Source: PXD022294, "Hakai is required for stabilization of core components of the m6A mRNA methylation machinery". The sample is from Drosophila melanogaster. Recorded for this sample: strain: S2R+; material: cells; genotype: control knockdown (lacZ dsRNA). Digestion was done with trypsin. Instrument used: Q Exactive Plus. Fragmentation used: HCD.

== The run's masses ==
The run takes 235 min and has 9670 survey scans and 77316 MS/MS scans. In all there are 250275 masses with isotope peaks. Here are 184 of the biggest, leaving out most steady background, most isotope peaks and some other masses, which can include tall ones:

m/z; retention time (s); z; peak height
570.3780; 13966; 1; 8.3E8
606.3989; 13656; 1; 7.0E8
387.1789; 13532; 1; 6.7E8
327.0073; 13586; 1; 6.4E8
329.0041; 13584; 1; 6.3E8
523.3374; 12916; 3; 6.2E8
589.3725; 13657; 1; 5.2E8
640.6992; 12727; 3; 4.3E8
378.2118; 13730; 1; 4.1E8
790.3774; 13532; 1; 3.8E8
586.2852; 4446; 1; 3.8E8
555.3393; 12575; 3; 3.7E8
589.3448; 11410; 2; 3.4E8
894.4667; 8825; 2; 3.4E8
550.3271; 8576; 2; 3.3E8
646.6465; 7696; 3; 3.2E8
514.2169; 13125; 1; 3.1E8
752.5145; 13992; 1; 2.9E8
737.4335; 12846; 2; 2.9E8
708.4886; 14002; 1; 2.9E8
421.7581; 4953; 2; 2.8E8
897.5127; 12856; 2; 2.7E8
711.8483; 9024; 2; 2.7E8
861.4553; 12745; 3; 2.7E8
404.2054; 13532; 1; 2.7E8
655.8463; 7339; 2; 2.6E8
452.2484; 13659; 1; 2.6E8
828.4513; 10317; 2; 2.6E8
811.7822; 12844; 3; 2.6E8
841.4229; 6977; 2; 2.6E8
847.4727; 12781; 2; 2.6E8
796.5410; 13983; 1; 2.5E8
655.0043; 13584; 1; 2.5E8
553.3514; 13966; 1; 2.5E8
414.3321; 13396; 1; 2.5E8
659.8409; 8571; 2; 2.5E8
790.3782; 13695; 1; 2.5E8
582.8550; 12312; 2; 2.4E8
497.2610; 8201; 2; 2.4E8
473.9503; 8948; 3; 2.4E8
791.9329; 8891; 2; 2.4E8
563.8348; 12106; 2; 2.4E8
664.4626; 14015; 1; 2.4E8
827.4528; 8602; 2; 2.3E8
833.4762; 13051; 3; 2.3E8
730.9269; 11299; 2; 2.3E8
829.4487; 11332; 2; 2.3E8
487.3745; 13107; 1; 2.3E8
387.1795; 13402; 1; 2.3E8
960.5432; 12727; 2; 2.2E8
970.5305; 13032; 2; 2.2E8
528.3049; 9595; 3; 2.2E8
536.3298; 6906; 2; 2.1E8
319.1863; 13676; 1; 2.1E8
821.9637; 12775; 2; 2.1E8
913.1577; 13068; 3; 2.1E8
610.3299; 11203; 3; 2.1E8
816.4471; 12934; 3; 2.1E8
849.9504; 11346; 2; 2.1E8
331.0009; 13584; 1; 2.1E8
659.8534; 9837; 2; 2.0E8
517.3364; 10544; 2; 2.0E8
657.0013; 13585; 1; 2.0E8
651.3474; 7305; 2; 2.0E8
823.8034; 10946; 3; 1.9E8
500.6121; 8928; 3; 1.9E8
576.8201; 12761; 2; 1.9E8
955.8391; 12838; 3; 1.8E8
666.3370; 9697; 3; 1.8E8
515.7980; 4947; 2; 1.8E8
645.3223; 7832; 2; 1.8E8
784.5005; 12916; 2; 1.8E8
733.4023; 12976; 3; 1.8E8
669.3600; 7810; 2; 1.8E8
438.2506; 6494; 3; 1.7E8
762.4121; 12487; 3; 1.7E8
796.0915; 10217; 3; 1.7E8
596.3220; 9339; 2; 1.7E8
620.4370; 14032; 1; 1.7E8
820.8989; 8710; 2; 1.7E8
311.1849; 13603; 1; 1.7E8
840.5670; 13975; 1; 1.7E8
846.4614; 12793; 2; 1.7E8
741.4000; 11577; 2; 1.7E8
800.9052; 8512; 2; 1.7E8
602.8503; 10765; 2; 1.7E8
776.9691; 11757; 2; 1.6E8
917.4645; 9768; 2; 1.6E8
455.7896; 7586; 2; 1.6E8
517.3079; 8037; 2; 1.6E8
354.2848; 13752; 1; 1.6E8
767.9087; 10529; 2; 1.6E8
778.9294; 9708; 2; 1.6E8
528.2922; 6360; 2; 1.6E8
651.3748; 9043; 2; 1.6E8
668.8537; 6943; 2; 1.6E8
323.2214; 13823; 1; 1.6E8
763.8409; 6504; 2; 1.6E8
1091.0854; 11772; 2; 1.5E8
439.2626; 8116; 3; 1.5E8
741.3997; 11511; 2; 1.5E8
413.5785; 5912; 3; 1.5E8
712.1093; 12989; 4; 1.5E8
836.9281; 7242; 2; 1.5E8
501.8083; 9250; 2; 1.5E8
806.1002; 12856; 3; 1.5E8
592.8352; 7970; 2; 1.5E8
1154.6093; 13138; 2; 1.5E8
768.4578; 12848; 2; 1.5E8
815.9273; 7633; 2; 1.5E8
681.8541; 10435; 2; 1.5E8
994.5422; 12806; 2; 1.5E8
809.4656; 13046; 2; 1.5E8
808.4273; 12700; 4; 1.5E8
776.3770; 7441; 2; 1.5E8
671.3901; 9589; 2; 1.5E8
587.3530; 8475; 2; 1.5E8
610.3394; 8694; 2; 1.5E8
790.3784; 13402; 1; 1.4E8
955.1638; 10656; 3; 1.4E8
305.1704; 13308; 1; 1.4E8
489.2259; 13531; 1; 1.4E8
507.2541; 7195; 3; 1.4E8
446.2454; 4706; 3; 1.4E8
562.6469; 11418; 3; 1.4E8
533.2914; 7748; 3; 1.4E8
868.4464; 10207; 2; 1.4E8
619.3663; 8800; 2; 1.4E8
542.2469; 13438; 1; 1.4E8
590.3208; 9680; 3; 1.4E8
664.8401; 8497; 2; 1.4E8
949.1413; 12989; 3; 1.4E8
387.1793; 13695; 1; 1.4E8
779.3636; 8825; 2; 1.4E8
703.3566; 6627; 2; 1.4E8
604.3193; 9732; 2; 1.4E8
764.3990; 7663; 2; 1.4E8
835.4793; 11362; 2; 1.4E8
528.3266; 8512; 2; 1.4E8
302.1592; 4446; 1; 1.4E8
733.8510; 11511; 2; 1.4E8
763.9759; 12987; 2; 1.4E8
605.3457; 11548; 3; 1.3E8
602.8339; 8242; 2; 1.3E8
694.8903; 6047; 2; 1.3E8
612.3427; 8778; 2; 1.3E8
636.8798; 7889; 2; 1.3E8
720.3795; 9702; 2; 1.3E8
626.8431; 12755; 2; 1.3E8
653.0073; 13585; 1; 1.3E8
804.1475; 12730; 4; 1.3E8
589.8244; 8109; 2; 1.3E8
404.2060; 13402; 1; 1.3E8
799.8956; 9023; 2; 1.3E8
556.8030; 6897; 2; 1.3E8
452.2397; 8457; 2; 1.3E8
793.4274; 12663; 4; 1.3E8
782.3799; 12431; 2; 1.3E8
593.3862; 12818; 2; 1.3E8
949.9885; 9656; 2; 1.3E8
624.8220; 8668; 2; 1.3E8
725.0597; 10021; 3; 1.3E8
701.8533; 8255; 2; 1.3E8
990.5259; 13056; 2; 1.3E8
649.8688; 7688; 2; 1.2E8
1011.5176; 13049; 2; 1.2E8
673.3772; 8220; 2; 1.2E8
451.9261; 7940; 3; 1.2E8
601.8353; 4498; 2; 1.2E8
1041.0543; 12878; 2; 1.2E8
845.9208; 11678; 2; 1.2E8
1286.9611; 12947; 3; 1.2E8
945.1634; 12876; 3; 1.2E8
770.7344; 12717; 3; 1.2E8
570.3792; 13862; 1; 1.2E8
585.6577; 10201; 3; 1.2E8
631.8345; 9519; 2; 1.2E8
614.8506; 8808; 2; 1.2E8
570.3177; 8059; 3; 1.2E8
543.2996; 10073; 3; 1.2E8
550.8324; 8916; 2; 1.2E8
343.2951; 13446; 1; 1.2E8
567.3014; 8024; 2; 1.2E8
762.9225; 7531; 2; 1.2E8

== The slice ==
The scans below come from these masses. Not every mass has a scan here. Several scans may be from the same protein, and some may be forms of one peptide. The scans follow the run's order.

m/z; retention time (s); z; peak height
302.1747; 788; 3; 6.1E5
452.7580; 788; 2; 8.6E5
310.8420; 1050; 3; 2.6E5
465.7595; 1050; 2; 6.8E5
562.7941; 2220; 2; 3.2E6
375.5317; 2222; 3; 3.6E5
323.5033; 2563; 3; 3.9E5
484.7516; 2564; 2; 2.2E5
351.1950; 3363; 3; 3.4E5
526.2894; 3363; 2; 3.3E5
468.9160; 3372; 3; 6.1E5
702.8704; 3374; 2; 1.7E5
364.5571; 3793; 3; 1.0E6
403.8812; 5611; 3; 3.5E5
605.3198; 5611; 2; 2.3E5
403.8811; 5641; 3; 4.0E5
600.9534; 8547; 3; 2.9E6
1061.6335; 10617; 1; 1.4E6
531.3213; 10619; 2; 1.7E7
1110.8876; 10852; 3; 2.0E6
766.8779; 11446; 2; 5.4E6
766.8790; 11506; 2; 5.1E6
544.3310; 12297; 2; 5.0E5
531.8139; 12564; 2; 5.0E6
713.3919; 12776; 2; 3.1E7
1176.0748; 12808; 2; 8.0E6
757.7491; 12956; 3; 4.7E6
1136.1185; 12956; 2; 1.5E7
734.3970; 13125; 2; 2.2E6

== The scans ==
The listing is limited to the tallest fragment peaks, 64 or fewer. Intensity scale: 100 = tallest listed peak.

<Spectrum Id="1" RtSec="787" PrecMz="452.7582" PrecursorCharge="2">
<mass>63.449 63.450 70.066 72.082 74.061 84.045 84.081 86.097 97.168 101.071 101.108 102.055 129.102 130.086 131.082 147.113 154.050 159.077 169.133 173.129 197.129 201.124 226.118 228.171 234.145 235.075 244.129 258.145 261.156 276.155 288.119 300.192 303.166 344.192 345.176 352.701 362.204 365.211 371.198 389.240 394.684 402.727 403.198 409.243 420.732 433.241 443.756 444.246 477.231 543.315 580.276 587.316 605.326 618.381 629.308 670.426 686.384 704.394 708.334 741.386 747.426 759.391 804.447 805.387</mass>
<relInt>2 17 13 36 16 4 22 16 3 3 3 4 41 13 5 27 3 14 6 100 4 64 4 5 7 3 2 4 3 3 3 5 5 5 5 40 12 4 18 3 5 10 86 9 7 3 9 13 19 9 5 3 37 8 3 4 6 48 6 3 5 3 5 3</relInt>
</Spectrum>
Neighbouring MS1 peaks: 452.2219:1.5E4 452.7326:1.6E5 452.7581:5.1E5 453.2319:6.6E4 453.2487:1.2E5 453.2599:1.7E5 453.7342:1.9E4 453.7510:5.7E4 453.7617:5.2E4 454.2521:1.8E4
Interpreted peaks:
| m/z | ion |
|---|---|
| 72.082 | imm. V |
| 84.045 | imm. Q-NH3 |
| 84.081 | imm. K-NH3 |
| 86.097 | imm. L/I |
| 101.071 | imm. Q |
| 101.108 | imm. K |
| 129.102 | y1-H2O |
| 130.086 | y1-NH3 |
| 147.113 | y1 |
| 173.129 | a2 |
| 201.124 | b2 |
| 228.171 | internal VK |
| 234.145 | y2 |
| 244.129 | internal KD |
| 300.192 | b3 |
| 303.166 | y5++ |
| 344.192 | y3-H2O |
| 345.176 | y3-NH3 |
| 352.701 | y6++ |
| 362.204 | y3 |
| 409.243 | y7++ |
| 443.756 | precursor-H2O++ |
| 444.246 | precursor-NH3++ |
| 477.231 | y4 |
| 543.315 | b5 |
| 587.316 | y5-H2O |
| 605.326 | y5 |
| 686.384 | y6-H2O |
| 704.394 | y6 |
Putative IDs:
1. SLVKDQSK (0.99)
Probable co-eluting peptide: VPQM(ox)ATGGK/2 at m/z 452.73, with b2 197.129, y3 261.156, y5 433.241, y6 580.276, y7 708.334, y8 805.387

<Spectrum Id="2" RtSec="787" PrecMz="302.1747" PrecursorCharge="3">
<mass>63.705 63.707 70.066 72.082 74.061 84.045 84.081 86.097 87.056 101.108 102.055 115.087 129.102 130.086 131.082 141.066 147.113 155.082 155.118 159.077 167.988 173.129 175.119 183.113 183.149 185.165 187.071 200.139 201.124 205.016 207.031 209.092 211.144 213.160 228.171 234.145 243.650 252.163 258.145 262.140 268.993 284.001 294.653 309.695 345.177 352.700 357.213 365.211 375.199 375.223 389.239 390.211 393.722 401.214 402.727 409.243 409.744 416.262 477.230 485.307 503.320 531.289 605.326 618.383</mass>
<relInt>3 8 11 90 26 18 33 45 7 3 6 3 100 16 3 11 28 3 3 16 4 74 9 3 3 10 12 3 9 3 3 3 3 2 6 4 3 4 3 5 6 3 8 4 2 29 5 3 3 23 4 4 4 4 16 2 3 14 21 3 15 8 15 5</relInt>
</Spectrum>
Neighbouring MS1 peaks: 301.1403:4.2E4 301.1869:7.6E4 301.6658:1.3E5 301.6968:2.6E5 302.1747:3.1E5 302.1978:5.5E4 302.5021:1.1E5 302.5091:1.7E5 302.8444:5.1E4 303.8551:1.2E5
Same neutral mass as scan 1, at another charge and at about the same time. Shared peaks include that scan's b2, y1, y2, y4, y5, y6++ and y7++.
Interpreted peaks:
| m/z | ion |
|---|---|
| 72.082 | imm. V |
| 74.061 | y1++ |
| 84.045 | imm. Q-NH3 |
| 84.081 | imm. K-NH3 |
| 86.097 | imm. L/I |
| 101.108 | imm. K |
| 129.102 | y1-H2O |
| 130.086 | y1-NH3 |
| 147.113 | y1 |
| 173.129 | a2 |
| 183.113 | b2-H2O |
| 185.165 | internal LV-CO |
| 201.124 | b2 |
| 213.160 | internal LV |
| 228.171 | internal VK |
| 234.145 | y2 |
| 294.653 | y5-NH3++ |
| 345.177 | y3-NH3 |
| 352.700 | y6++ |
| 409.243 | y7++ |
| 477.230 | y4 |
| 605.326 | y5 |
Putative IDs:
1. SLVKDQSK (0.99)

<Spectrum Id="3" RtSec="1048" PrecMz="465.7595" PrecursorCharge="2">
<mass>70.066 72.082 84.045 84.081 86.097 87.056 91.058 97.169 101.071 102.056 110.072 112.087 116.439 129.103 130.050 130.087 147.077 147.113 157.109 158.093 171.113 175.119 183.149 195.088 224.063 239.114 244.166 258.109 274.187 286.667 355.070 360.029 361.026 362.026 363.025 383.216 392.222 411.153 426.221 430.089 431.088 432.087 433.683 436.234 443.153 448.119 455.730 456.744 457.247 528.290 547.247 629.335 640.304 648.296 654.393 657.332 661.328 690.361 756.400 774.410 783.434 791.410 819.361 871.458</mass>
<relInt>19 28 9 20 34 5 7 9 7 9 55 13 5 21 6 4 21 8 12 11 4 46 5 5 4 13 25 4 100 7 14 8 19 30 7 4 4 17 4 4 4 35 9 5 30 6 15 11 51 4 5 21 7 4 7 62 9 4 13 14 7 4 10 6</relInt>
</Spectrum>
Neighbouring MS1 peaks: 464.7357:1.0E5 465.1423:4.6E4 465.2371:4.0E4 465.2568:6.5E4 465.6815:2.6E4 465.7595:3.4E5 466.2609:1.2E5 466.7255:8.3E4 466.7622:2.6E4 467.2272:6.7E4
Interpreted peaks:
| m/z | ion |
|---|---|
| 72.082 | imm. V |
| 84.045 | imm. E-H2O |
| 86.097 | imm. L/I |
| 87.056 | imm. N |
| 102.056 | imm. E |
| 112.087 | imm. R-NH3 |
| 157.109 | y1-H2O |
| 158.093 | y1-NH3 |
| 175.119 | y1 |
| 274.187 | y2 |
| 457.247 | precursor-NH3++ |
| 528.290 | b5 |
| 629.335 | a6 |
| 640.304 | b6-NH3 |
| 657.332 | b6 |
| 661.328 | y6 |
| 756.400 | b7 |
| 774.410 | y7 |
Putative IDs:
1. RIGSNEVR (0.99)

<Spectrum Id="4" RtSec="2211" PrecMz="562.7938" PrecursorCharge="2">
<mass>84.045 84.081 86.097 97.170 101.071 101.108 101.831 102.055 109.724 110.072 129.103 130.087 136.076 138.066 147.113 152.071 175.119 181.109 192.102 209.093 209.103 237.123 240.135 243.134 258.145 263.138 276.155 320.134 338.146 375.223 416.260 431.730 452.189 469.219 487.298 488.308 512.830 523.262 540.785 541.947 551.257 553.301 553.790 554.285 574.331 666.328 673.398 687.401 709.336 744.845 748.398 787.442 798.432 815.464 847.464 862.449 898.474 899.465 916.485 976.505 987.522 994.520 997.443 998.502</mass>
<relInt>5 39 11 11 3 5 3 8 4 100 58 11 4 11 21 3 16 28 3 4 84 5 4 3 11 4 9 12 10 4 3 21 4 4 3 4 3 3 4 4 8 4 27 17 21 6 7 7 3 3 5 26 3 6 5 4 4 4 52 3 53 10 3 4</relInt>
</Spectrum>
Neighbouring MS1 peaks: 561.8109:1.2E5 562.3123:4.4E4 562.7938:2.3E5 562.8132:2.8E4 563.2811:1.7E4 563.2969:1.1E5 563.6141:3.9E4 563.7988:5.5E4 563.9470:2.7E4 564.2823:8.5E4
Interpreted peaks:
| m/z | ion |
|---|---|
| 84.045 | imm. E-H2O |
| 86.097 | imm. L/I |
| 101.071 | imm. Q |
| 102.055 | imm. E |
| 110.072 | imm. H |
| 175.119 | y1 |
| 181.109 | a2 |
| 209.103 | b2 |
| 240.135 | internal VSA-H2O |
| 258.145 | internal VSA |
| 320.134 | b3-H2O |
| 338.146 | b3 |
| 416.260 | y3 |
| 452.189 | b4 |
| 487.298 | y4 |
| 523.262 | a5 |
| 551.257 | b5 |
| 553.790 | precursor-H2O++ |
| 554.285 | precursor-NH3++ |
| 574.331 | y5 |
| 673.398 | y6 |
| 787.442 | y7 |
| 898.474 | y8-H2O |
| 899.465 | y8-NH3 |
| 916.485 | y8 |
| 987.522 | y9 |
Putative IDs:
1. HAENVSAQLR (0.99)

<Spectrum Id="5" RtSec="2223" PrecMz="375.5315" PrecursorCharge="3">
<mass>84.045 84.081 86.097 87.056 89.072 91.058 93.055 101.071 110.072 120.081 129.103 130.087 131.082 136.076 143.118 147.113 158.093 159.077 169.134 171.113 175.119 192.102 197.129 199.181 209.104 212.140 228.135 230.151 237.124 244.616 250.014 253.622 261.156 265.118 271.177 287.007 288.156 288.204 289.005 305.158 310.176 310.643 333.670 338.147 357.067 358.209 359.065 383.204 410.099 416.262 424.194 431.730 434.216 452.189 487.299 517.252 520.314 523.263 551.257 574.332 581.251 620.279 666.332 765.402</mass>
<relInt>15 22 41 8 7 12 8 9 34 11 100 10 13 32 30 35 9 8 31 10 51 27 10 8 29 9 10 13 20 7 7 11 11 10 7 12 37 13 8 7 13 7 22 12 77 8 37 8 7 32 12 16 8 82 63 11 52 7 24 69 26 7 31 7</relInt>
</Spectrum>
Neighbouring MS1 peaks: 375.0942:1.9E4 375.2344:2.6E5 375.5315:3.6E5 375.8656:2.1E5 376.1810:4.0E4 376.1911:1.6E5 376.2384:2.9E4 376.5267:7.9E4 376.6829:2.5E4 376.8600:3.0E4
The same neutral mass as scan 4, at another charge and at about the same time. Shared peaks include scan 4's b2, b3, b4, b5, y1, y3, y4 and y5.
Interpreted peaks:
| m/z | ion |
|---|---|
| 84.045 | imm. E-H2O |
| 86.097 | imm. L/I |
| 87.056 | imm. N |
| 101.071 | imm. Q |
| 110.072 | imm. H |
| 158.093 | y1-NH3 |
| 175.119 | y1 |
| 209.104 | b2 |
| 271.177 | y2-NH3 |
| 288.204 | y2 |
| 310.643 | b6-H2O++ |
| 338.147 | b3 |
| 416.262 | y3 |
| 424.194 | a4 |
| 452.189 | b4 |
| 487.299 | y4 |
| 523.263 | a5 |
| 551.257 | b5 |
| 574.332 | y5 |
| 620.279 | b6-H2O |
Putative IDs:
1. HAENVSAQLR (0.99)

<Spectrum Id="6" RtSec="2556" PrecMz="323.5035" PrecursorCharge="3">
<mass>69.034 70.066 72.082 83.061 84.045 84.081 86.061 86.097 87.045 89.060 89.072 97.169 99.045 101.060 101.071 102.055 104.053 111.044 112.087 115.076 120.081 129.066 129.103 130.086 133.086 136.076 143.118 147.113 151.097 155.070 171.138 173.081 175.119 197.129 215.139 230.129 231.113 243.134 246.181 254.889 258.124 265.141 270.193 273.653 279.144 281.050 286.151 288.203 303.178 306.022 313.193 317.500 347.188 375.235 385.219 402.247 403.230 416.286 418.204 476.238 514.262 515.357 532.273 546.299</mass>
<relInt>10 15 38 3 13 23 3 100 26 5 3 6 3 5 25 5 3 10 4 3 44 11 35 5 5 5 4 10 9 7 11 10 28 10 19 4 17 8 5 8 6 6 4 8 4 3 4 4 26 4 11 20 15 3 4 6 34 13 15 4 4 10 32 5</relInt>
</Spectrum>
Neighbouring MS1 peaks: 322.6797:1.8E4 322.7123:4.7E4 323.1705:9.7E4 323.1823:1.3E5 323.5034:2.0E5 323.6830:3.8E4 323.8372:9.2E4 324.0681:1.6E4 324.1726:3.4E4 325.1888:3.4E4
Interpreted peaks:
| m/z | ion |
|---|---|
| 84.045 | imm. Q-NH3 |
| 84.081 | imm. K-NH3 |
| 101.071 | a1 |
| 112.087 | imm. R-NH3 |
| 120.081 | imm. F |
| 175.119 | y1 |
| 258.124 | b2-H2O |
| 265.141 | y4-NH3++ |
| 273.653 | y4++ |
| 286.151 | y2-NH3 |
| 303.178 | y2 |
| 317.500 | precursor-H2O+++ |
| 347.188 | y5++ |
| 418.204 | y3 |
| 546.299 | y4 |
Putative IDs:
1. QFFKDQR (0.99)

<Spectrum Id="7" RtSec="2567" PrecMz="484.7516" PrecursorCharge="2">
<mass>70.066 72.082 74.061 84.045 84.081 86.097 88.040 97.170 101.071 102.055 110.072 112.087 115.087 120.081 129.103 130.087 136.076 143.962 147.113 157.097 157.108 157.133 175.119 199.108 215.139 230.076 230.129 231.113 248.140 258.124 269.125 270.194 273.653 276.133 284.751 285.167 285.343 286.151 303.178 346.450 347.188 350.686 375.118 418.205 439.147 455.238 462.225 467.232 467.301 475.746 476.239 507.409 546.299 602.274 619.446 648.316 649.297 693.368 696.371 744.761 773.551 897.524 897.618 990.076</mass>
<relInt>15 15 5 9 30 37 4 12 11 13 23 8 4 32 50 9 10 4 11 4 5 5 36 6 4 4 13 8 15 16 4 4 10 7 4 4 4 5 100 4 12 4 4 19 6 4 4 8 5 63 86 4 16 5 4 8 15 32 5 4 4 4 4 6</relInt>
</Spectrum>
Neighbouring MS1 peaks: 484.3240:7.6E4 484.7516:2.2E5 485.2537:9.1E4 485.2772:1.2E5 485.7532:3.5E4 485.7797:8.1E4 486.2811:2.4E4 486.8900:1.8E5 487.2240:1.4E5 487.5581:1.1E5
Same neutral mass as scan 6, in a different charge state and at about the same time. Recurring here: scan 6's y1, y2, y3, y4, y4++ and y5++.
Interpreted peaks:
| m/z | ion |
|---|---|
| 84.045 | imm. Q-NH3 |
| 84.081 | imm. K-NH3 |
| 88.040 | imm. D |
| 101.071 | a1 |
| 112.087 | imm. R-NH3 |
| 120.081 | imm. F |
| 157.108 | y1-H2O |
| 175.119 | y1 |
| 248.140 | a2 |
| 258.124 | b2-H2O |
| 273.653 | y4++ |
| 276.133 | b2 |
| 285.167 | y2-H2O |
| 286.151 | y2-NH3 |
| 303.178 | y2 |
| 347.188 | y5++ |
| 418.205 | y3 |
| 475.746 | precursor-H2O++ |
| 476.239 | precursor-NH3++ |
| 546.299 | y4 |
| 648.316 | b5-H2O |
| 649.297 | b5-NH3 |
| 693.368 | y5 |
Putative IDs:
1. QFFKDQR (0.99)

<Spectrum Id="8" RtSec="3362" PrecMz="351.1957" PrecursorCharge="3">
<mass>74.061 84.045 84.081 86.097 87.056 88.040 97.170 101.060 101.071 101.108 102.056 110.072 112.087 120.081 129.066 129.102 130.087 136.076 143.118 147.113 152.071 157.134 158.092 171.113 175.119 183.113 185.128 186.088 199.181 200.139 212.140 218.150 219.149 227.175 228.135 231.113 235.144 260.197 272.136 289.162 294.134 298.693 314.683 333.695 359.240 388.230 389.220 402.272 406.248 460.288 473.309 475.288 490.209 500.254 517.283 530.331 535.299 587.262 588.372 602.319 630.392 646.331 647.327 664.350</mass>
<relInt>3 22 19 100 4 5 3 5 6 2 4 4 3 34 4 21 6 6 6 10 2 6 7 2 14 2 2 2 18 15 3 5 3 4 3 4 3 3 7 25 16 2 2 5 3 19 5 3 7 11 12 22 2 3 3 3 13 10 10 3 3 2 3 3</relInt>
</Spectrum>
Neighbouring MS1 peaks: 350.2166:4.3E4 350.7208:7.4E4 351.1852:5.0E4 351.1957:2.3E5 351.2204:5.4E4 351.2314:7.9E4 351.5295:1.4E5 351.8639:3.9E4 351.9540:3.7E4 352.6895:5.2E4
Interpreted peaks:
| m/z | ion |
|---|---|
| 84.045 | imm. Q-NH3 |
| 84.081 | imm. K-NH3 |
| 86.097 | imm. L/I |
| 87.056 | imm. N |
| 101.071 | imm. Q |
| 101.108 | a1 |
| 112.087 | imm. R-NH3 |
| 120.081 | imm. F |
| 158.092 | y1-NH3 |
| 175.119 | y1 |
| 212.140 | b2-CH4SO |
| 272.136 | y2-NH3 |
| 289.162 | y2 |
| 388.230 | y3 |
| 389.220 | b3 |
| 500.254 | b4-NH3 |
| 517.283 | b4 |
| 535.299 | y4 |
| 647.327 | b5-NH3 |
| 664.350 | b5 |
Putative IDs:
1. KM(ox)LQFVNR (0.99)

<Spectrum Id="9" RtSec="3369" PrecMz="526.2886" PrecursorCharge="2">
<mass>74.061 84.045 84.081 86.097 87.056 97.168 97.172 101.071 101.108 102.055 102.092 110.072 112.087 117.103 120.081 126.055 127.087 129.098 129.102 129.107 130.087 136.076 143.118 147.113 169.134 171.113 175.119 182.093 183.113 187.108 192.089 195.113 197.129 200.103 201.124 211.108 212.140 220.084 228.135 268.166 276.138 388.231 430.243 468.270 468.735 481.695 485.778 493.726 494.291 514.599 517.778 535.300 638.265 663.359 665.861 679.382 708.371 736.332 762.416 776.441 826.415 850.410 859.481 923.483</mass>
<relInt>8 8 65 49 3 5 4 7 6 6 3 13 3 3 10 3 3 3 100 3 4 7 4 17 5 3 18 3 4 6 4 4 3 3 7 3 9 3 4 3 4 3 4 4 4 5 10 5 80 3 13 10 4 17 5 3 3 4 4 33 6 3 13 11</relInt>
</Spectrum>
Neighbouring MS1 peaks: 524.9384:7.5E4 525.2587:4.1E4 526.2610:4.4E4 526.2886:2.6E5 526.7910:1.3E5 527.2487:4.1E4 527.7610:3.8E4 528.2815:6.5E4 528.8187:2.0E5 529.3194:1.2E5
Same neutral mass as scan 8, in a different charge state and at about the same time. Shared peaks include scan 8's y1, y3 and y4.
Interpreted peaks:
| m/z | ion |
|---|---|
| 84.045 | imm. Q-NH3 |
| 84.081 | imm. K-NH3 |
| 86.097 | imm. L/I |
| 87.056 | imm. N |
| 101.071 | imm. Q |
| 101.108 | a1 |
| 112.087 | imm. R-NH3 |
| 120.081 | imm. F |
| 175.119 | y1 |
| 212.140 | b2-CH4SO |
| 276.138 | b2 |
| 388.231 | y3 |
| 494.291 | precursor-CH4SO++ |
| 517.778 | precursor-NH3++ |
| 535.300 | y4 |
| 663.359 | y5 |
| 776.441 | y6 |
| 859.481 | y7-CH4SO |
| 923.483 | y7 |
Putative IDs:
1. KM(ox)LQFVNR (0.99)

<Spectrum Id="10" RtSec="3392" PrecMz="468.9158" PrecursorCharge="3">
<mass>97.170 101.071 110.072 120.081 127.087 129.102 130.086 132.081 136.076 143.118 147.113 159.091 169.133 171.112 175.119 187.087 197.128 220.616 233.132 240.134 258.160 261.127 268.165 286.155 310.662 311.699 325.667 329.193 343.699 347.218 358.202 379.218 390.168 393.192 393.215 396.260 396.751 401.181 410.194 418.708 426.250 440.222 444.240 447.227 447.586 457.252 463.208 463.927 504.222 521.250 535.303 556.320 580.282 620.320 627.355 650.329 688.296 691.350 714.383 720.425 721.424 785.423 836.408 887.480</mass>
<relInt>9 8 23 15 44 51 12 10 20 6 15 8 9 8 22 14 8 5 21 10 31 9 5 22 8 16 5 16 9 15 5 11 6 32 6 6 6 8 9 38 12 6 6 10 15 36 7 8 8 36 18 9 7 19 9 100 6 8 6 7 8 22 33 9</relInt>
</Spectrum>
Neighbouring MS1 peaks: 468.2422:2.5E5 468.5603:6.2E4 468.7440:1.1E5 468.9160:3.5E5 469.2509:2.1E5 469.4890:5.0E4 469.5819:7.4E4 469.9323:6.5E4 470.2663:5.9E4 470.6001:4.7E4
Interpreted peaks:
| m/z | ion |
|---|---|
| 101.071 | imm. Q |
| 175.119 | y1 |
| 197.128 | b2-CH4SO |
| 233.132 | a2 |
| 261.127 | b2 |
| 268.165 | internal PVA |
| 310.662 | y5++ |
| 329.193 | y3-CH4SO |
| 390.168 | b3 |
| 393.192 | y3 |
| 393.215 | b7++ |
| 396.260 | internal KPVA |
| 444.240 | y8++ |
| 447.586 | precursor-CH4SO+++ |
| 457.252 | y4-CH4SO |
| 504.222 | y4-NH3 |
| 521.250 | y4 |
| 556.320 | y5-CH4SO |
| 620.320 | y5 |
| 627.355 | y6-CH4SO |
| 691.350 | y6 |
| 714.383 | b6 |
| 721.424 | b7-CH4SO |
| 785.423 | b7 |
| 887.480 | y8 |
Putative IDs:
1. M(ox)LEKPVAVQAM(ox)R (0.99)

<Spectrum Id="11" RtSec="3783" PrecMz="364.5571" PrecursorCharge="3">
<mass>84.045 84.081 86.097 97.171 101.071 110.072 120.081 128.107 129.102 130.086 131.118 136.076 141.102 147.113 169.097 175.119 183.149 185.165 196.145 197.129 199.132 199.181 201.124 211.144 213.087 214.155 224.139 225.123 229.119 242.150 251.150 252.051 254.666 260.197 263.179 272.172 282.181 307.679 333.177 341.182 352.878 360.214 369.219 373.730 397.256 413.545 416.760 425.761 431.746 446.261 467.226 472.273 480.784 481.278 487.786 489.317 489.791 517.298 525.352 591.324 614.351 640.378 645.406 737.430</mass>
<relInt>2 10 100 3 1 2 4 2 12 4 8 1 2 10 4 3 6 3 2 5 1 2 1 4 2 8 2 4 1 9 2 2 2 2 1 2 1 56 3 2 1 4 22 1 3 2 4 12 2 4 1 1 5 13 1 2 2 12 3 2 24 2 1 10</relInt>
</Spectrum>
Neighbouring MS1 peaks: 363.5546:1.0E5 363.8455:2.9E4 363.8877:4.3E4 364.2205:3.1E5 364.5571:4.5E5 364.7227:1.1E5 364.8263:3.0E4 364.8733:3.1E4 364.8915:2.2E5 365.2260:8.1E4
Interpreted peaks:
| m/z | ion |
|---|---|
| 84.045 | imm. Q-NH3 |
| 84.081 | imm. K-NH3 |
| 86.097 | imm. L/I |
| 101.071 | imm. Q |
| 110.072 | imm. H |
| 129.102 | y1-H2O |
| 130.086 | y1-NH3 |
| 147.113 | y1 |
| 199.132 | y3++ |
| 213.087 | internal PD |
| 214.155 | a2 |
| 224.139 | b2-H2O |
| 225.123 | b2-NH3 |
| 242.150 | b2 |
| 251.150 | internal HL |
| 254.666 | y4-NH3++ |
| 260.197 | y2 |
| 263.179 | y4++ |
| 341.182 | internal PDK |
| 360.214 | y6-H2O++ |
| 369.219 | y6++ |
| 397.256 | y3 |
| 416.760 | y7-H2O++ |
| 425.761 | y7++ |
| 480.784 | y8-H2O++ |
| 481.278 | y8-NH3++ |
| 489.791 | y8++ |
| 525.352 | y4 |
| 591.324 | internal PDKHL |
| 640.378 | y5 |
| 737.430 | y6 |
Putative IDs:
1. LQLPDKHLK (0.99)
Probable co-eluting peptide: LPAIGEK/2 at m/z 364.22, with b2 211.144, b3 282.181, y3 333.177, y4 446.261, y5 517.298, y6 614.351

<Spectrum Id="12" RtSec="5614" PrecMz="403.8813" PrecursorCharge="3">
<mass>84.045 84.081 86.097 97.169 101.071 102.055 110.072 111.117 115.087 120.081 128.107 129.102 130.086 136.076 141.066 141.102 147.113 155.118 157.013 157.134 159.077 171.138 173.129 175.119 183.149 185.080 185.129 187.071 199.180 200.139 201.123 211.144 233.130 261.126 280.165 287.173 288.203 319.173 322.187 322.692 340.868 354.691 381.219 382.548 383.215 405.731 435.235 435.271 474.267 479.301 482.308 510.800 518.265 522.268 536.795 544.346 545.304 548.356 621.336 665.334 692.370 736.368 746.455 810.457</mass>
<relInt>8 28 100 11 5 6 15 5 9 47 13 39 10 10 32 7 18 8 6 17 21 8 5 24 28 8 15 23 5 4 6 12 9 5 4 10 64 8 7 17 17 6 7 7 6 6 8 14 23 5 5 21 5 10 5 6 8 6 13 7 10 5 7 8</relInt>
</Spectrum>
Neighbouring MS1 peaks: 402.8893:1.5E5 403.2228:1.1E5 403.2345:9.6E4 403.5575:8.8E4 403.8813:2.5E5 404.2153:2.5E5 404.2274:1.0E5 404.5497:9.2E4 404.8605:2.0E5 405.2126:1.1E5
Interpreted peaks:
| m/z | ion |
|---|---|
| 84.045 | imm. E-H2O |
| 84.081 | imm. K-NH3 |
| 86.097 | imm. L/I |
| 102.055 | imm. E |
| 120.081 | imm. F |
| 175.119 | y1 |
| 233.130 | a2 |
| 261.126 | b2 |
| 288.203 | y2 |
| 382.548 | precursor-CH4SO+++ |
| 474.267 | y4 |
| 518.265 | b4 |
| 545.304 | y5 |
| 665.334 | b5 |
| 692.370 | y6 |
| 736.368 | b6 |
Putative IDs:
1. M(ox)LKEFAADLR (0.99)

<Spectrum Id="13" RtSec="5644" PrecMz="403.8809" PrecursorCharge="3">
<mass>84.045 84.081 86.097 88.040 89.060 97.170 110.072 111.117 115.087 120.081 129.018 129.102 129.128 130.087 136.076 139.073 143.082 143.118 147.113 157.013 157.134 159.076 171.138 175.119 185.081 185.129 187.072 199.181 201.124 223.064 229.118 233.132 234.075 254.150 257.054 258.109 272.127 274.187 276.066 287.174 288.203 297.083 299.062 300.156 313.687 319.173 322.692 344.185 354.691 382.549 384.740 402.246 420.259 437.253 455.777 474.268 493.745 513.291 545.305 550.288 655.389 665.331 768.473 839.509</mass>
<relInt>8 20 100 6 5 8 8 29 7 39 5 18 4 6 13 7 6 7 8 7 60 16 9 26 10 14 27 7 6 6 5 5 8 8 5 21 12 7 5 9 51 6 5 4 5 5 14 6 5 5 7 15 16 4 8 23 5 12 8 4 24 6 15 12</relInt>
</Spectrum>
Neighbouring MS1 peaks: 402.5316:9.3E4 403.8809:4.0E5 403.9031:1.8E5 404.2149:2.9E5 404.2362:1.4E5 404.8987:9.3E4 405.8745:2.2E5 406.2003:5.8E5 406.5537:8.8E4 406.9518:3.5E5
Same precursor as scan 12 and at about the same time. Shared peaks include scan 12's b5, y1, y2, y4 and y5.
Interpreted peaks:
| m/z | ion |
|---|---|
| 84.045 | imm. E-H2O |
| 84.081 | imm. K-NH3 |
| 86.097 | imm. L/I |
| 88.040 | imm. D |
| 120.081 | imm. F |
| 175.119 | y1 |
| 233.132 | a2 |
| 258.109 | internal AAD |
| 288.203 | y2 |
| 300.156 | internal ADL |
| 382.549 | precursor-CH4SO+++ |
| 474.268 | y4 |
| 545.305 | y5 |
| 665.331 | b5 |
Putative IDs:
1. M(ox)LKEFAADLR (0.90)

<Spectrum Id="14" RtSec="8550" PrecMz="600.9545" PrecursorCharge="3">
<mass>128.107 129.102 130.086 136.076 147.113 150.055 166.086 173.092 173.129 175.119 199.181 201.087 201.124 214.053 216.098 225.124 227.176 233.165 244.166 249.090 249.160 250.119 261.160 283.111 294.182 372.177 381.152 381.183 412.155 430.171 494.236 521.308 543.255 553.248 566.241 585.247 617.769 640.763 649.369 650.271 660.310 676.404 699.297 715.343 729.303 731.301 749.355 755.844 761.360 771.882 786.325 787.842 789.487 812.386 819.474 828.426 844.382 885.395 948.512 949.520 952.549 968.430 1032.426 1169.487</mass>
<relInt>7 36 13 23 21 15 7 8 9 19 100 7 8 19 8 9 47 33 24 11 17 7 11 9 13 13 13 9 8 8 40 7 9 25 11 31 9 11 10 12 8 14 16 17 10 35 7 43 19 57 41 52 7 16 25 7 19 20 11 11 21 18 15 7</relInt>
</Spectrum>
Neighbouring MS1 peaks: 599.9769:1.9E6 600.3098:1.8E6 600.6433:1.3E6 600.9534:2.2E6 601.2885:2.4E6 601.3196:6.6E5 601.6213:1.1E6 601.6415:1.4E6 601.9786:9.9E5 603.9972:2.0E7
Interpreted peaks:
| m/z | ion |
|---|---|
| 136.076 | imm. Y |
| 175.119 | y1 |
| 199.181 | a2 |
| 227.176 | b2 |
| 430.171 | internal YEH |
| 543.255 | internal LYEH |
| 553.248 | y8-CH4SO++ |
| 566.241 | y3 |
| 585.247 | y8++ |
| 640.763 | y9-H2O++ |
| 699.297 | y10-CH4SO++ |
| 729.303 | y4 |
| 731.301 | y10++ |
| 755.844 | y11-CH4SO++ |
| 786.325 | y5 |
| 787.842 | y11++ |
| 812.386 | y12-CH4SO++ |
| 844.382 | y12++ |
| 885.395 | y6 |
| 968.430 | y7-CH4SO |
| 1032.426 | y7 |
| 1169.487 | y8 |
Putative IDs:
1. LLLYEHM(ox)VGYC(nem)YR (0.99)
Probable co-eluting peptide: HQDLPSTAEGLQQVFK/3 at m/z 599.98, with y1 147.113, y2 294.182, b3 381.152, b4 494.236, y4 521.308, y5 649.369, y7 819.474, y8 948.512

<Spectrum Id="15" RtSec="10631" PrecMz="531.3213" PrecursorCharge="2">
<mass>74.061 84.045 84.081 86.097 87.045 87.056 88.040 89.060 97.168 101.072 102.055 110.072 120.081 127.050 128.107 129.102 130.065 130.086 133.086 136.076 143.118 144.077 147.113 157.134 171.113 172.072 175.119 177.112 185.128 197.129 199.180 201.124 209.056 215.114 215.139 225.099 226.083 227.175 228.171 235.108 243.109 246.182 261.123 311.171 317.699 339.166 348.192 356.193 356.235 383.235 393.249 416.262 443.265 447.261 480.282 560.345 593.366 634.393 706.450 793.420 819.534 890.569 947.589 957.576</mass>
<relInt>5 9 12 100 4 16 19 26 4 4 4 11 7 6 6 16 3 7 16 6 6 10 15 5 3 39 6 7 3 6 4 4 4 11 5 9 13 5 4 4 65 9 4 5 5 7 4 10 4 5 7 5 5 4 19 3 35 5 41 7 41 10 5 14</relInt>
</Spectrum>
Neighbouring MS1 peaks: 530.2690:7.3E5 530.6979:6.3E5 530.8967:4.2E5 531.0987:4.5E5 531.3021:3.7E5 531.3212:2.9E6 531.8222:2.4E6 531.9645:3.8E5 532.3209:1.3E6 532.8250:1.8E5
Interpreted peaks:
| m/z | ion |
|---|---|
| 84.081 | imm. K-NH3 |
| 86.097 | imm. L/I |
| 87.056 | a1 |
| 120.081 | imm. F |
| 129.102 | y1-H2O |
| 130.086 | y1-NH3 |
| 144.077 | a2 |
| 147.113 | y1 |
| 157.134 | internal AL-CO |
| 172.072 | b2 |
| 185.128 | internal AL |
| 199.180 | internal LL-CO |
| 201.124 | internal LS |
| 215.114 | a3 |
| 225.099 | b3-H2O |
| 226.083 | b3-NH3 |
| 227.175 | internal LL |
| 228.171 | y2-H2O |
| 235.108 | internal SF |
| 243.109 | b3 |
| 246.182 | y2 |
| 339.166 | b4-NH3 |
| 348.192 | internal LSF |
| 356.193 | b4 |
| 393.249 | y3 |
| 447.261 | internal LSFV |
| 480.282 | y4 |
| 593.366 | y5 |
| 706.450 | y6 |
| 819.534 | y7 |
| 890.569 | y8 |
| 947.589 | y9 |
Putative IDs:
1. NGALLLSFVK (0.99)

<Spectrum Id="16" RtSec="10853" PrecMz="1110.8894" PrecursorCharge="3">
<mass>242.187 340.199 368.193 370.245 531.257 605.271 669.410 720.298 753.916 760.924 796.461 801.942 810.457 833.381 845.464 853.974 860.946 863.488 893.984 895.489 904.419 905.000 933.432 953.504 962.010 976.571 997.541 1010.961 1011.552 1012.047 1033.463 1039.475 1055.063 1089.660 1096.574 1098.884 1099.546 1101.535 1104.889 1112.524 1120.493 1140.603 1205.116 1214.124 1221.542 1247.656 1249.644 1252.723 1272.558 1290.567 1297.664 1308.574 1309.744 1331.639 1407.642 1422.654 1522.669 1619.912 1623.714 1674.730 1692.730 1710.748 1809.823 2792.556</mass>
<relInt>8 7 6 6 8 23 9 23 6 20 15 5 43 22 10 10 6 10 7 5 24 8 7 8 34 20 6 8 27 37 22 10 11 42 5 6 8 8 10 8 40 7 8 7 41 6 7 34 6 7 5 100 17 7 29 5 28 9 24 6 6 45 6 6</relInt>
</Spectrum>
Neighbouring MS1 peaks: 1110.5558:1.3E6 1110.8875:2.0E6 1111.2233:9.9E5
Interpreted peaks:
| m/z | ion |
|---|---|
| 242.187 | b2 |
| 368.193 | internal GPNV |
| 370.245 | b3 |
| 605.271 | y4 |
| 669.410 | b5 |
| 720.298 | y5 |
| 760.924 | b13++ |
| 801.942 | b14-NH3++ |
| 810.457 | b14++ |
| 833.381 | y6 |
| 853.974 | b15++ |
| 863.488 | b7 |
| 895.489 | b16-H2O++ |
| 904.419 | y7 |
| 953.504 | b17-NH3++ |
| 962.010 | b17++ |
| 976.571 | b8 |
| 1010.961 | y18++ |
| 1011.552 | b18++ |
| 1012.047 | b18++ isotope |
| 1033.463 | y8 |
| 1039.475 | y19++ |
| 1055.063 | b19++ |
| 1089.660 | b9 |
| 1096.574 | b20-H2O++ |
| 1104.889 | precursor-NH3+++ |
| 1120.493 | y9 |
| 1205.116 | b22-NH3++ |
| 1221.542 | y10 |
| 1252.723 | b10 |
| 1290.567 | y11-H2O |
| 1308.574 | y11 |
| 1309.744 | b11 |
| 1407.642 | y12 |
| 1522.669 | y13 |
| 1619.912 | b14 |
| 1623.714 | y14 |
| 1692.730 | y15-H2O |
| 1710.748 | y15 |
| 1809.823 | y16 |
Putative IDs:
1. LKQWLGHIIYGPNVSTDVSTSEALDTTC(nem)R with an M+1 precursor (0.99)

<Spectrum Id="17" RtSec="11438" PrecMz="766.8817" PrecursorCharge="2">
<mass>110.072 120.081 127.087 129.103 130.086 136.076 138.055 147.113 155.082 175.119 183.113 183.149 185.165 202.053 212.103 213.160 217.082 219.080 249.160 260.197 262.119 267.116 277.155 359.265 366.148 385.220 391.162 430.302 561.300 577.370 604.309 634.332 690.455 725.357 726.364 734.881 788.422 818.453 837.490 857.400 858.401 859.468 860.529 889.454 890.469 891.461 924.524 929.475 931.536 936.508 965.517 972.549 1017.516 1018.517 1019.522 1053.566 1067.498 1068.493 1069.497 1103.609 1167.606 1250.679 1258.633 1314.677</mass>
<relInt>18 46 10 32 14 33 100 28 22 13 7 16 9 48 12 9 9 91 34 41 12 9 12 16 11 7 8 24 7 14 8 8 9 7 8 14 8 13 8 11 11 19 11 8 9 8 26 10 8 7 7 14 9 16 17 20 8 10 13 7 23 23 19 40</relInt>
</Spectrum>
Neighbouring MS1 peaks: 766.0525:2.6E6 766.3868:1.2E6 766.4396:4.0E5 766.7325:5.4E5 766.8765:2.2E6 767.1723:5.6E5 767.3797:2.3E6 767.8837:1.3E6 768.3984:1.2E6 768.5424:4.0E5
Interpreted peaks:
| m/z | ion |
|---|---|
| 120.081 | imm. F |
| 129.103 | y1-H2O |
| 130.086 | y1-NH3 |
| 147.113 | y1 |
| 155.082 | b2-CH4SO |
| 219.080 | b2 |
| 260.197 | y2 |
| 359.265 | y3 |
| 366.148 | b3 |
| 391.162 | internal FNE |
| 430.302 | y4 |
| 577.370 | y5 |
| 690.455 | y6 |
| 734.881 | precursor-CH4SO++ |
| 837.490 | y7 |
| 860.529 | y8-CH4SO |
| 924.524 | y8 |
| 1053.566 | y9 |
| 1103.609 | y10-CH4SO |
| 1167.606 | y10 |
| 1250.679 | y11-CH4SO |
| 1314.677 | y11 |
Putative IDs:
1. AM(ox)FNESM(ox)LFAVLK (0.99)
Probable co-eluting peptide: RLDPDQMPNPIQVMIENQR/3 at m/z 765.38, with y1 175.119, b3 385.220, b6 725.357, y7 889.454, y8 1017.516, b9 1067.498

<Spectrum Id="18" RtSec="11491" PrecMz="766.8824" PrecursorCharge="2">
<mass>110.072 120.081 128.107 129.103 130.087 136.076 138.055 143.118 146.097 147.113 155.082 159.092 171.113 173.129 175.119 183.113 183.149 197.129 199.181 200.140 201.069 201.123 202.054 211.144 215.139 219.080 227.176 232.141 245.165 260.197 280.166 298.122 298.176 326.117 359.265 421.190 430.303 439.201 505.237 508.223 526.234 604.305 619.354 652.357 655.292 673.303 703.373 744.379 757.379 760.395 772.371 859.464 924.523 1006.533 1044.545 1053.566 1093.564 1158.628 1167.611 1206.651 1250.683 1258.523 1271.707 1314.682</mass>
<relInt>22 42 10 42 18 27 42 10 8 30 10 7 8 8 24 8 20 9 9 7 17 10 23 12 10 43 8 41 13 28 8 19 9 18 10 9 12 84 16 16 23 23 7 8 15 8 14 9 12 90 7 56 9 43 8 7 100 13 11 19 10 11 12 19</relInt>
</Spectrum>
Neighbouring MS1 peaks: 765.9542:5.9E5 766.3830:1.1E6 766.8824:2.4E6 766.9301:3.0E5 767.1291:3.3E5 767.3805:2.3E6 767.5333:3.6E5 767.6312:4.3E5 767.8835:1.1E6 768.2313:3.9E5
The same precursor as scan 17. Recurring here: that scan's y1, y2, y3, y4, y8, y9, y10 and y11.
Interpreted peaks:
| m/z | ion |
|---|---|
| 120.081 | imm. F |
| 129.103 | y1-H2O |
| 130.087 | y1-NH3 |
| 147.113 | y1 |
| 155.082 | b2-CH4SO |
| 201.069 | b2-H2O |
| 219.080 | b2 |
| 260.197 | y2 |
| 359.265 | y3 |
| 430.303 | y4 |
| 924.523 | y8 |
| 1053.566 | y9 |
| 1167.611 | y10 |
| 1250.683 | y11-CH4SO |
| 1314.682 | y11 |
Putative IDs:
1. AM(ox)FNESM(ox)LFAVLK (0.90)
Probable co-eluting peptide: C(nem)PISFVGVVTGDGR/2 at m/z 766.38, with y1 175.119, y2 232.141, b2 326.117, b3 439.201, y5 505.237, b4 526.234, y6 604.305, b5 673.303, y7 703.373, y8 760.395, b6 772.371, y9 859.464, y10 1006.533, y11 1093.564, y12 1206.651

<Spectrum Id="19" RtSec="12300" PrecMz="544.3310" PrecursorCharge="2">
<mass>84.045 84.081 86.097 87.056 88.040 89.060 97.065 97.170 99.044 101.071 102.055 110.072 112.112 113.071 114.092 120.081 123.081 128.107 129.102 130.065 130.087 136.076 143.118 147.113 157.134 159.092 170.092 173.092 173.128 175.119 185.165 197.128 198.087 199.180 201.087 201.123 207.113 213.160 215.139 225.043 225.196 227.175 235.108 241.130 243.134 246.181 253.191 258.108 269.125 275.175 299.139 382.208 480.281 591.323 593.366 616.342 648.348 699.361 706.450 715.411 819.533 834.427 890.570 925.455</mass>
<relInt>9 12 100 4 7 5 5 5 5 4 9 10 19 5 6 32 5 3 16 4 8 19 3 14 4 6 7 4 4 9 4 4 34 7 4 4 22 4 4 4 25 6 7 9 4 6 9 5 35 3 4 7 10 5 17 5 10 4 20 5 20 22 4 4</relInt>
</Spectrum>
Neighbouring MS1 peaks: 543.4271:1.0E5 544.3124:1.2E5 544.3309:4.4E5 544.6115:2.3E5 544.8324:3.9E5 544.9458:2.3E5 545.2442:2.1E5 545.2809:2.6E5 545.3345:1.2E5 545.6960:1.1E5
Relative to scan 15, this peptide measures about 26.02 Da heavier. Recurring here: that scan's y1, y2, y4, y5, y6, y7 and y8. Shifted by that mass: scan 15's b2 to 198.087, b3 to 269.125, b4 to 382.208.
Interpreted peaks:
| m/z | ion |
|---|---|
| 84.081 | imm. K-NH3 |
| 86.097 | imm. L/I |
| 87.056 | imm. N |
| 113.071 | a1 |
| 120.081 | imm. F |
| 129.102 | y1-H2O |
| 130.087 | y1-NH3 |
| 147.113 | y1 |
| 170.092 | a2 |
| 173.128 | internal LS-CO |
| 198.087 | b2 |
| 199.180 | internal LL-CO |
| 201.123 | internal LS |
| 207.113 | internal SF-CO |
| 227.175 | internal LL |
| 235.108 | internal SF |
| 241.130 | a3 |
| 246.181 | y2 |
| 269.125 | b3 |
| 382.208 | b4 |
| 480.281 | y4 |
| 593.366 | y5 |
| 706.450 | y6 |
| 819.533 | y7 |
| 890.570 | y8 |
Putative IDs:
1. (+26)-NGALLLSFVK (0.85)
2. anything else (0.15)

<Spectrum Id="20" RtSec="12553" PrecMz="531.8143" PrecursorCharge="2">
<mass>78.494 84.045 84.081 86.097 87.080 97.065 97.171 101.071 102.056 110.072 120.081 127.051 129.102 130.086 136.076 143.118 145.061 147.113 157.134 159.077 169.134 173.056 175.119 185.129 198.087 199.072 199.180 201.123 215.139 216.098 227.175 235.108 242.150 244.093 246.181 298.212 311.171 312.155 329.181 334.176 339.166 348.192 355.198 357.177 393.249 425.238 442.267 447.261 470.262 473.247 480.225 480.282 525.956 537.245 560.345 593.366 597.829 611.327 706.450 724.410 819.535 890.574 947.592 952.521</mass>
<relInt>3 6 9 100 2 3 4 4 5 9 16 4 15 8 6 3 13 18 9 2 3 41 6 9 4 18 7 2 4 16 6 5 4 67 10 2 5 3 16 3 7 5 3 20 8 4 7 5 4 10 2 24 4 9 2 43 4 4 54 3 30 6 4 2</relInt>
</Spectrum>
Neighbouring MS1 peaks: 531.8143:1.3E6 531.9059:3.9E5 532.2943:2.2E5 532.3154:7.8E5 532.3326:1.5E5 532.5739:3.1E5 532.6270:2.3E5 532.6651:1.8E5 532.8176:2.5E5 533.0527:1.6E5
Against scan 15, this peptide measures about 0.99 Da heavier. Recurring here: scan 15's y2, y3, y4, y5, y6, y7, y8 and y9. Shifted by that mass: that scan's b2 to 173.056, b3 to 244.093, b4 to 357.177.
Interpreted peaks:
| m/z | ion |
|---|---|
| 84.081 | imm. K-NH3 |
| 86.097 | imm. L/I |
| 120.081 | imm. F |
| 129.102 | y1-H2O |
| 130.086 | y1-NH3 |
| 145.061 | a2 |
| 147.113 | y1 |
| 157.134 | internal AL-CO |
| 173.056 | b2 |
| 185.129 | internal AL |
| 199.180 | internal LL-CO |
| 201.123 | internal LS |
| 216.098 | a3 |
| 227.175 | internal LL |
| 235.108 | internal SF |
| 242.150 | internal GAL |
| 244.093 | b3 |
| 246.181 | y2 |
| 298.212 | internal ALL |
| 329.181 | a4 |
| 334.176 | internal SFV |
| 339.166 | b4-H2O |
| 348.192 | internal LSF |
| 357.177 | b4 |
| 393.249 | y3 |
| 442.267 | a5 |
| 447.261 | internal LSFV |
| 470.262 | b5 |
| 480.282 | y4 |
| 593.366 | y5 |
| 706.450 | y6 |
| 819.535 | y7 |
| 890.574 | y8 |
| 947.592 | y9 |
Putative IDs:
1. N(deam)GALLLSFVK (0.99)

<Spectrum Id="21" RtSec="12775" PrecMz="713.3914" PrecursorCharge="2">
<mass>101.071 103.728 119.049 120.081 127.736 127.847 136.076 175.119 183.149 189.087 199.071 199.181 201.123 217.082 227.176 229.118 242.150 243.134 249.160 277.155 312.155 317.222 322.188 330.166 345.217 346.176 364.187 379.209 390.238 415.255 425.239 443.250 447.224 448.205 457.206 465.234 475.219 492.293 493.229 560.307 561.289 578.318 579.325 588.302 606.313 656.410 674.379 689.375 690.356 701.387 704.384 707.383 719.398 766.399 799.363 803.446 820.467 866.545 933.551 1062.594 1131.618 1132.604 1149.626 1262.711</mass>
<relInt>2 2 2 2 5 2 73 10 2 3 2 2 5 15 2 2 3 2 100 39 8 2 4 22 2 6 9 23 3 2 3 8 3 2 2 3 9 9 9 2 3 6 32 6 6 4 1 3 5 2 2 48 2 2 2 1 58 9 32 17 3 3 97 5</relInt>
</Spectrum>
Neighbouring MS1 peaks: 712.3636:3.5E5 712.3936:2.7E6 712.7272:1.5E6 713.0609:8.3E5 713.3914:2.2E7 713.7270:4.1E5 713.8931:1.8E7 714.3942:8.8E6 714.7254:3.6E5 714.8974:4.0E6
Interpreted peaks:
| m/z | ion |
|---|---|
| 101.071 | imm. Q |
| 120.081 | imm. F |
| 136.076 | imm. Y |
| 175.119 | y1 |
| 189.087 | internal SE-CO |
| 199.071 | internal SE-H2O |
| 199.181 | internal LL-CO |
| 201.123 | internal LS |
| 217.082 | internal SE |
| 227.176 | internal LL |
| 242.150 | internal LQ |
| 243.134 | internal EL |
| 249.160 | a2 |
| 277.155 | b2 |
| 312.155 | internal LSE-H2O |
| 322.188 | y2 |
| 330.166 | internal LSE |
| 346.176 | b3-H2O |
| 364.187 | b3 |
| 379.209 | y3 |
| 443.250 | internal LSEL |
| 465.234 | a4 |
| 475.219 | b4-H2O |
| 492.293 | y4 |
| 493.229 | b4 |
| 578.318 | a5 |
| 579.325 | y5 |
| 588.302 | b5-H2O |
| 606.313 | b5 |
| 689.375 | y6-H2O |
| 690.356 | y6-NH3 |
| 701.387 | b6-H2O |
| 704.384 | precursor-H2O++ |
| 707.383 | y6 |
| 719.398 | b6 |
| 803.446 | y7-NH3 |
| 820.467 | y7 |
| 933.551 | y8 |
| 1062.594 | y9 |
| 1131.618 | y10-H2O |
| 1132.604 | y10-NH3 |
| 1149.626 | y10 |
| 1262.711 | y11 |
Putative IDs:
1. YLSELLQSIGFR (0.99)

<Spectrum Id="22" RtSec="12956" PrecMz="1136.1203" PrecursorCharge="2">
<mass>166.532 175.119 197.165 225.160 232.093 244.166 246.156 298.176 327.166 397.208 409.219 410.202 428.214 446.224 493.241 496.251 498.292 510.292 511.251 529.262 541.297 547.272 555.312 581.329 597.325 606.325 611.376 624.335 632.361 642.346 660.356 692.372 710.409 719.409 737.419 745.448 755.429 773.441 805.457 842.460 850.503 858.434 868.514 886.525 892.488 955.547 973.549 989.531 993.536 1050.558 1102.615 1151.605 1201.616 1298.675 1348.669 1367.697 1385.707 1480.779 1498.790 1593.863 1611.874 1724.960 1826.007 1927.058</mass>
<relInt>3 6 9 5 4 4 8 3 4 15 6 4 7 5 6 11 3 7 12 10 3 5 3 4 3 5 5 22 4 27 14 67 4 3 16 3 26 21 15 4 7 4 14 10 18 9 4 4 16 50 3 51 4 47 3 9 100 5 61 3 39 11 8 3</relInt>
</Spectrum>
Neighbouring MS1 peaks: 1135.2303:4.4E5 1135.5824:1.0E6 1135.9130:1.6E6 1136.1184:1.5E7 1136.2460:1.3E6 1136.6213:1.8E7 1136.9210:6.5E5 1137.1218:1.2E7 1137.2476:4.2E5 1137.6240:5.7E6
Interpreted peaks:
| m/z | ion |
|---|---|
| 175.119 | y1 |
| 232.093 | b3 |
| 246.156 | y2 |
| 298.176 | internal SLP |
| 327.166 | b4-H2O |
| 409.219 | y3 |
| 428.214 | b5-H2O |
| 446.224 | b5 |
| 496.251 | y4 |
| 529.262 | b6-H2O |
| 547.272 | b6 |
| 632.361 | a7 |
| 642.346 | b7-H2O |
| 660.356 | b7 |
| 692.372 | y6 |
| 745.448 | a8 |
| 755.429 | b8-H2O |
| 773.441 | b8 |
| 805.457 | y7 |
| 868.514 | b9-H2O |
| 886.525 | b9 |
| 892.488 | y8 |
| 955.547 | b10-H2O |
| 973.549 | b10 |
| 993.536 | y9 |
| 1050.558 | y10 |
| 1102.615 | b11-H2O |
| 1151.605 | y11 |
| 1298.675 | y12 |
| 1367.697 | y13-H2O |
| 1385.707 | y13 |
| 1480.779 | y14-H2O |
| 1498.790 | y14 |
| 1593.863 | y15-H2O |
| 1611.874 | y15 |
| 1724.960 | y16 |
| 1826.007 | y17 |
| 1927.058 | y18 |
Putative IDs:
1. SGSLTTLLLSFTGTSLPVSYAR (0.99)

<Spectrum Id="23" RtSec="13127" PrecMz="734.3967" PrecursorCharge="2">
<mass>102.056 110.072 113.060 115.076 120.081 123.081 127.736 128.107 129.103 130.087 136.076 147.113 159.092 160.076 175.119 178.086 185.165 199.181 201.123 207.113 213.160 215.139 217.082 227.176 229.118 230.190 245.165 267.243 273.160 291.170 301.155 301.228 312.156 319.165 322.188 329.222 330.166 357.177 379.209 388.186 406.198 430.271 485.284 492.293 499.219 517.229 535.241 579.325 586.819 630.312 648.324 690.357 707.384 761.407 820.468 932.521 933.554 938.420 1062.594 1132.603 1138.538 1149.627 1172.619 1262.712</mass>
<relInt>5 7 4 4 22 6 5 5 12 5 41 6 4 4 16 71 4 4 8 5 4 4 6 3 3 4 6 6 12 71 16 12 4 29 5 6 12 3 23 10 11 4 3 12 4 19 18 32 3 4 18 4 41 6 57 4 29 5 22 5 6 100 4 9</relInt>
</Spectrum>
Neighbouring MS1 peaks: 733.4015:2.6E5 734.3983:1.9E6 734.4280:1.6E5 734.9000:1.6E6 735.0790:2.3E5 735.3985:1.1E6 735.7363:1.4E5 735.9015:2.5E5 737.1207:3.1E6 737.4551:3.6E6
Against scan 21, the neutral mass is about 42.01 Da heavier. Recurring here: scan 21's y4, y5, y6, y7, y8, y9, y10 and y11. Moved by the same mass: scan 21's b2 to 319.165, b3 to 406.198, b4 to 535.241, b5 to 648.324, b6 to 761.407.
Interpreted peaks:
| m/z | ion |
|---|---|
| 102.056 | imm. E |
| 120.081 | imm. F |
| 136.076 | imm. Y |
| 175.119 | y1 |
| 178.086 | a1 |
| 199.181 | internal LL-CO |
| 201.123 | internal LS |
| 217.082 | internal SE |
| 227.176 | internal LL |
| 291.170 | a2 |
| 301.155 | b2-H2O |
| 312.156 | internal LSE-H2O |
| 319.165 | b2 |
| 322.188 | y2 |
| 330.166 | internal LSE |
| 379.209 | y3 |
| 388.186 | b3-H2O |
| 406.198 | b3 |
| 492.293 | y4 |
| 517.229 | b4-H2O |
| 535.241 | b4 |
| 579.325 | y5 |
| 630.312 | b5-H2O |
| 648.324 | b5 |
| 690.357 | y6-NH3 |
| 707.384 | y6 |
| 761.407 | b6 |
| 820.468 | y7 |
| 933.554 | y8 |
| 1062.594 | y9 |
| 1132.603 | y10-NH3 |
| 1149.627 | y10 |
| 1262.712 | y11 |
Putative IDs:
1. (ac)-YLSELLQSIGFR (0.85)
2. anything else (0.15)

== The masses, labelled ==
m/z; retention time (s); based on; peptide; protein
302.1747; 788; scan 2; SLVKDQSK; poe
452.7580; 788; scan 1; SLVKDQSK; poe
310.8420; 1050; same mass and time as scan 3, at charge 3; RIGSNEVR; poe
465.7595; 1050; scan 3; RIGSNEVR; poe
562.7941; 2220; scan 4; HAENVSAQLR; poe
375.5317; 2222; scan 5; HAENVSAQLR; poe
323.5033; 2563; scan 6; QFFKDQR; poe
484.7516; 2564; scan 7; QFFKDQR; poe
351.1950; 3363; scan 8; KM(ox)LQFVNR; poe
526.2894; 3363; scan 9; KM(ox)LQFVNR; poe
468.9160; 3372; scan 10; M(ox)LEKPVAVQAM(ox)R; poe
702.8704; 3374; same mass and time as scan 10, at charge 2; M(ox)LEKPVAVQAM(ox)R; poe
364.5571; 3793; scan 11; LQLPDKHLK; poe
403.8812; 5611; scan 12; M(ox)LKEFAADLR; poe
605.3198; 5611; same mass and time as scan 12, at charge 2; M(ox)LKEFAADLR; poe
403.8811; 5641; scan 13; M(ox)LKEFAADLR; poe
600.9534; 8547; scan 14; LLLYEHM(ox)VGYC(nem)YR; poe
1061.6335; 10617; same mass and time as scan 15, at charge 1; NGALLLSFVK; poe
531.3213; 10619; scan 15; NGALLLSFVK; poe
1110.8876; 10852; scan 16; LKQWLGHIIYGPNVSTDVSTSEALDTTC(nem)R with an M+1 precursor; poe
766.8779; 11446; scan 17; AM(ox)FNESM(ox)LFAVLK; poe
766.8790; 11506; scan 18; AM(ox)FNESM(ox)LFAVLK; poe
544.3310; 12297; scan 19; (+26)-NGALLLSFVK; poe
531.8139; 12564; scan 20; N(deam)GALLLSFVK; poe
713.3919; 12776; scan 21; YLSELLQSIGFR; poe
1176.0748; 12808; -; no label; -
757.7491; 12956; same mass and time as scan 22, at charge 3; SGSLTTLLLSFTGTSLPVSYAR; poe
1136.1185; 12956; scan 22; SGSLTTLLLSFTGTSLPVSYAR; poe
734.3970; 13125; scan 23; (ac)-YLSELLQSIGFR; poe

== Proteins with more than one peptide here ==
- Scans 1, 2, 3, 4, 5, 6, 7, 8, 9, 10, 11, 12, 13, 14, 15, 16, 17, 18, 19, 20, 21, 22 and 23: 14 peptides of Protein purity of essence (poe, Q9VLT5). These scans cover residues 1379-1401, 1419-1431, 1436-1484, 1516-1544, 1638-1655, 1719-1749 and 1864-1871 of its 5322 residues.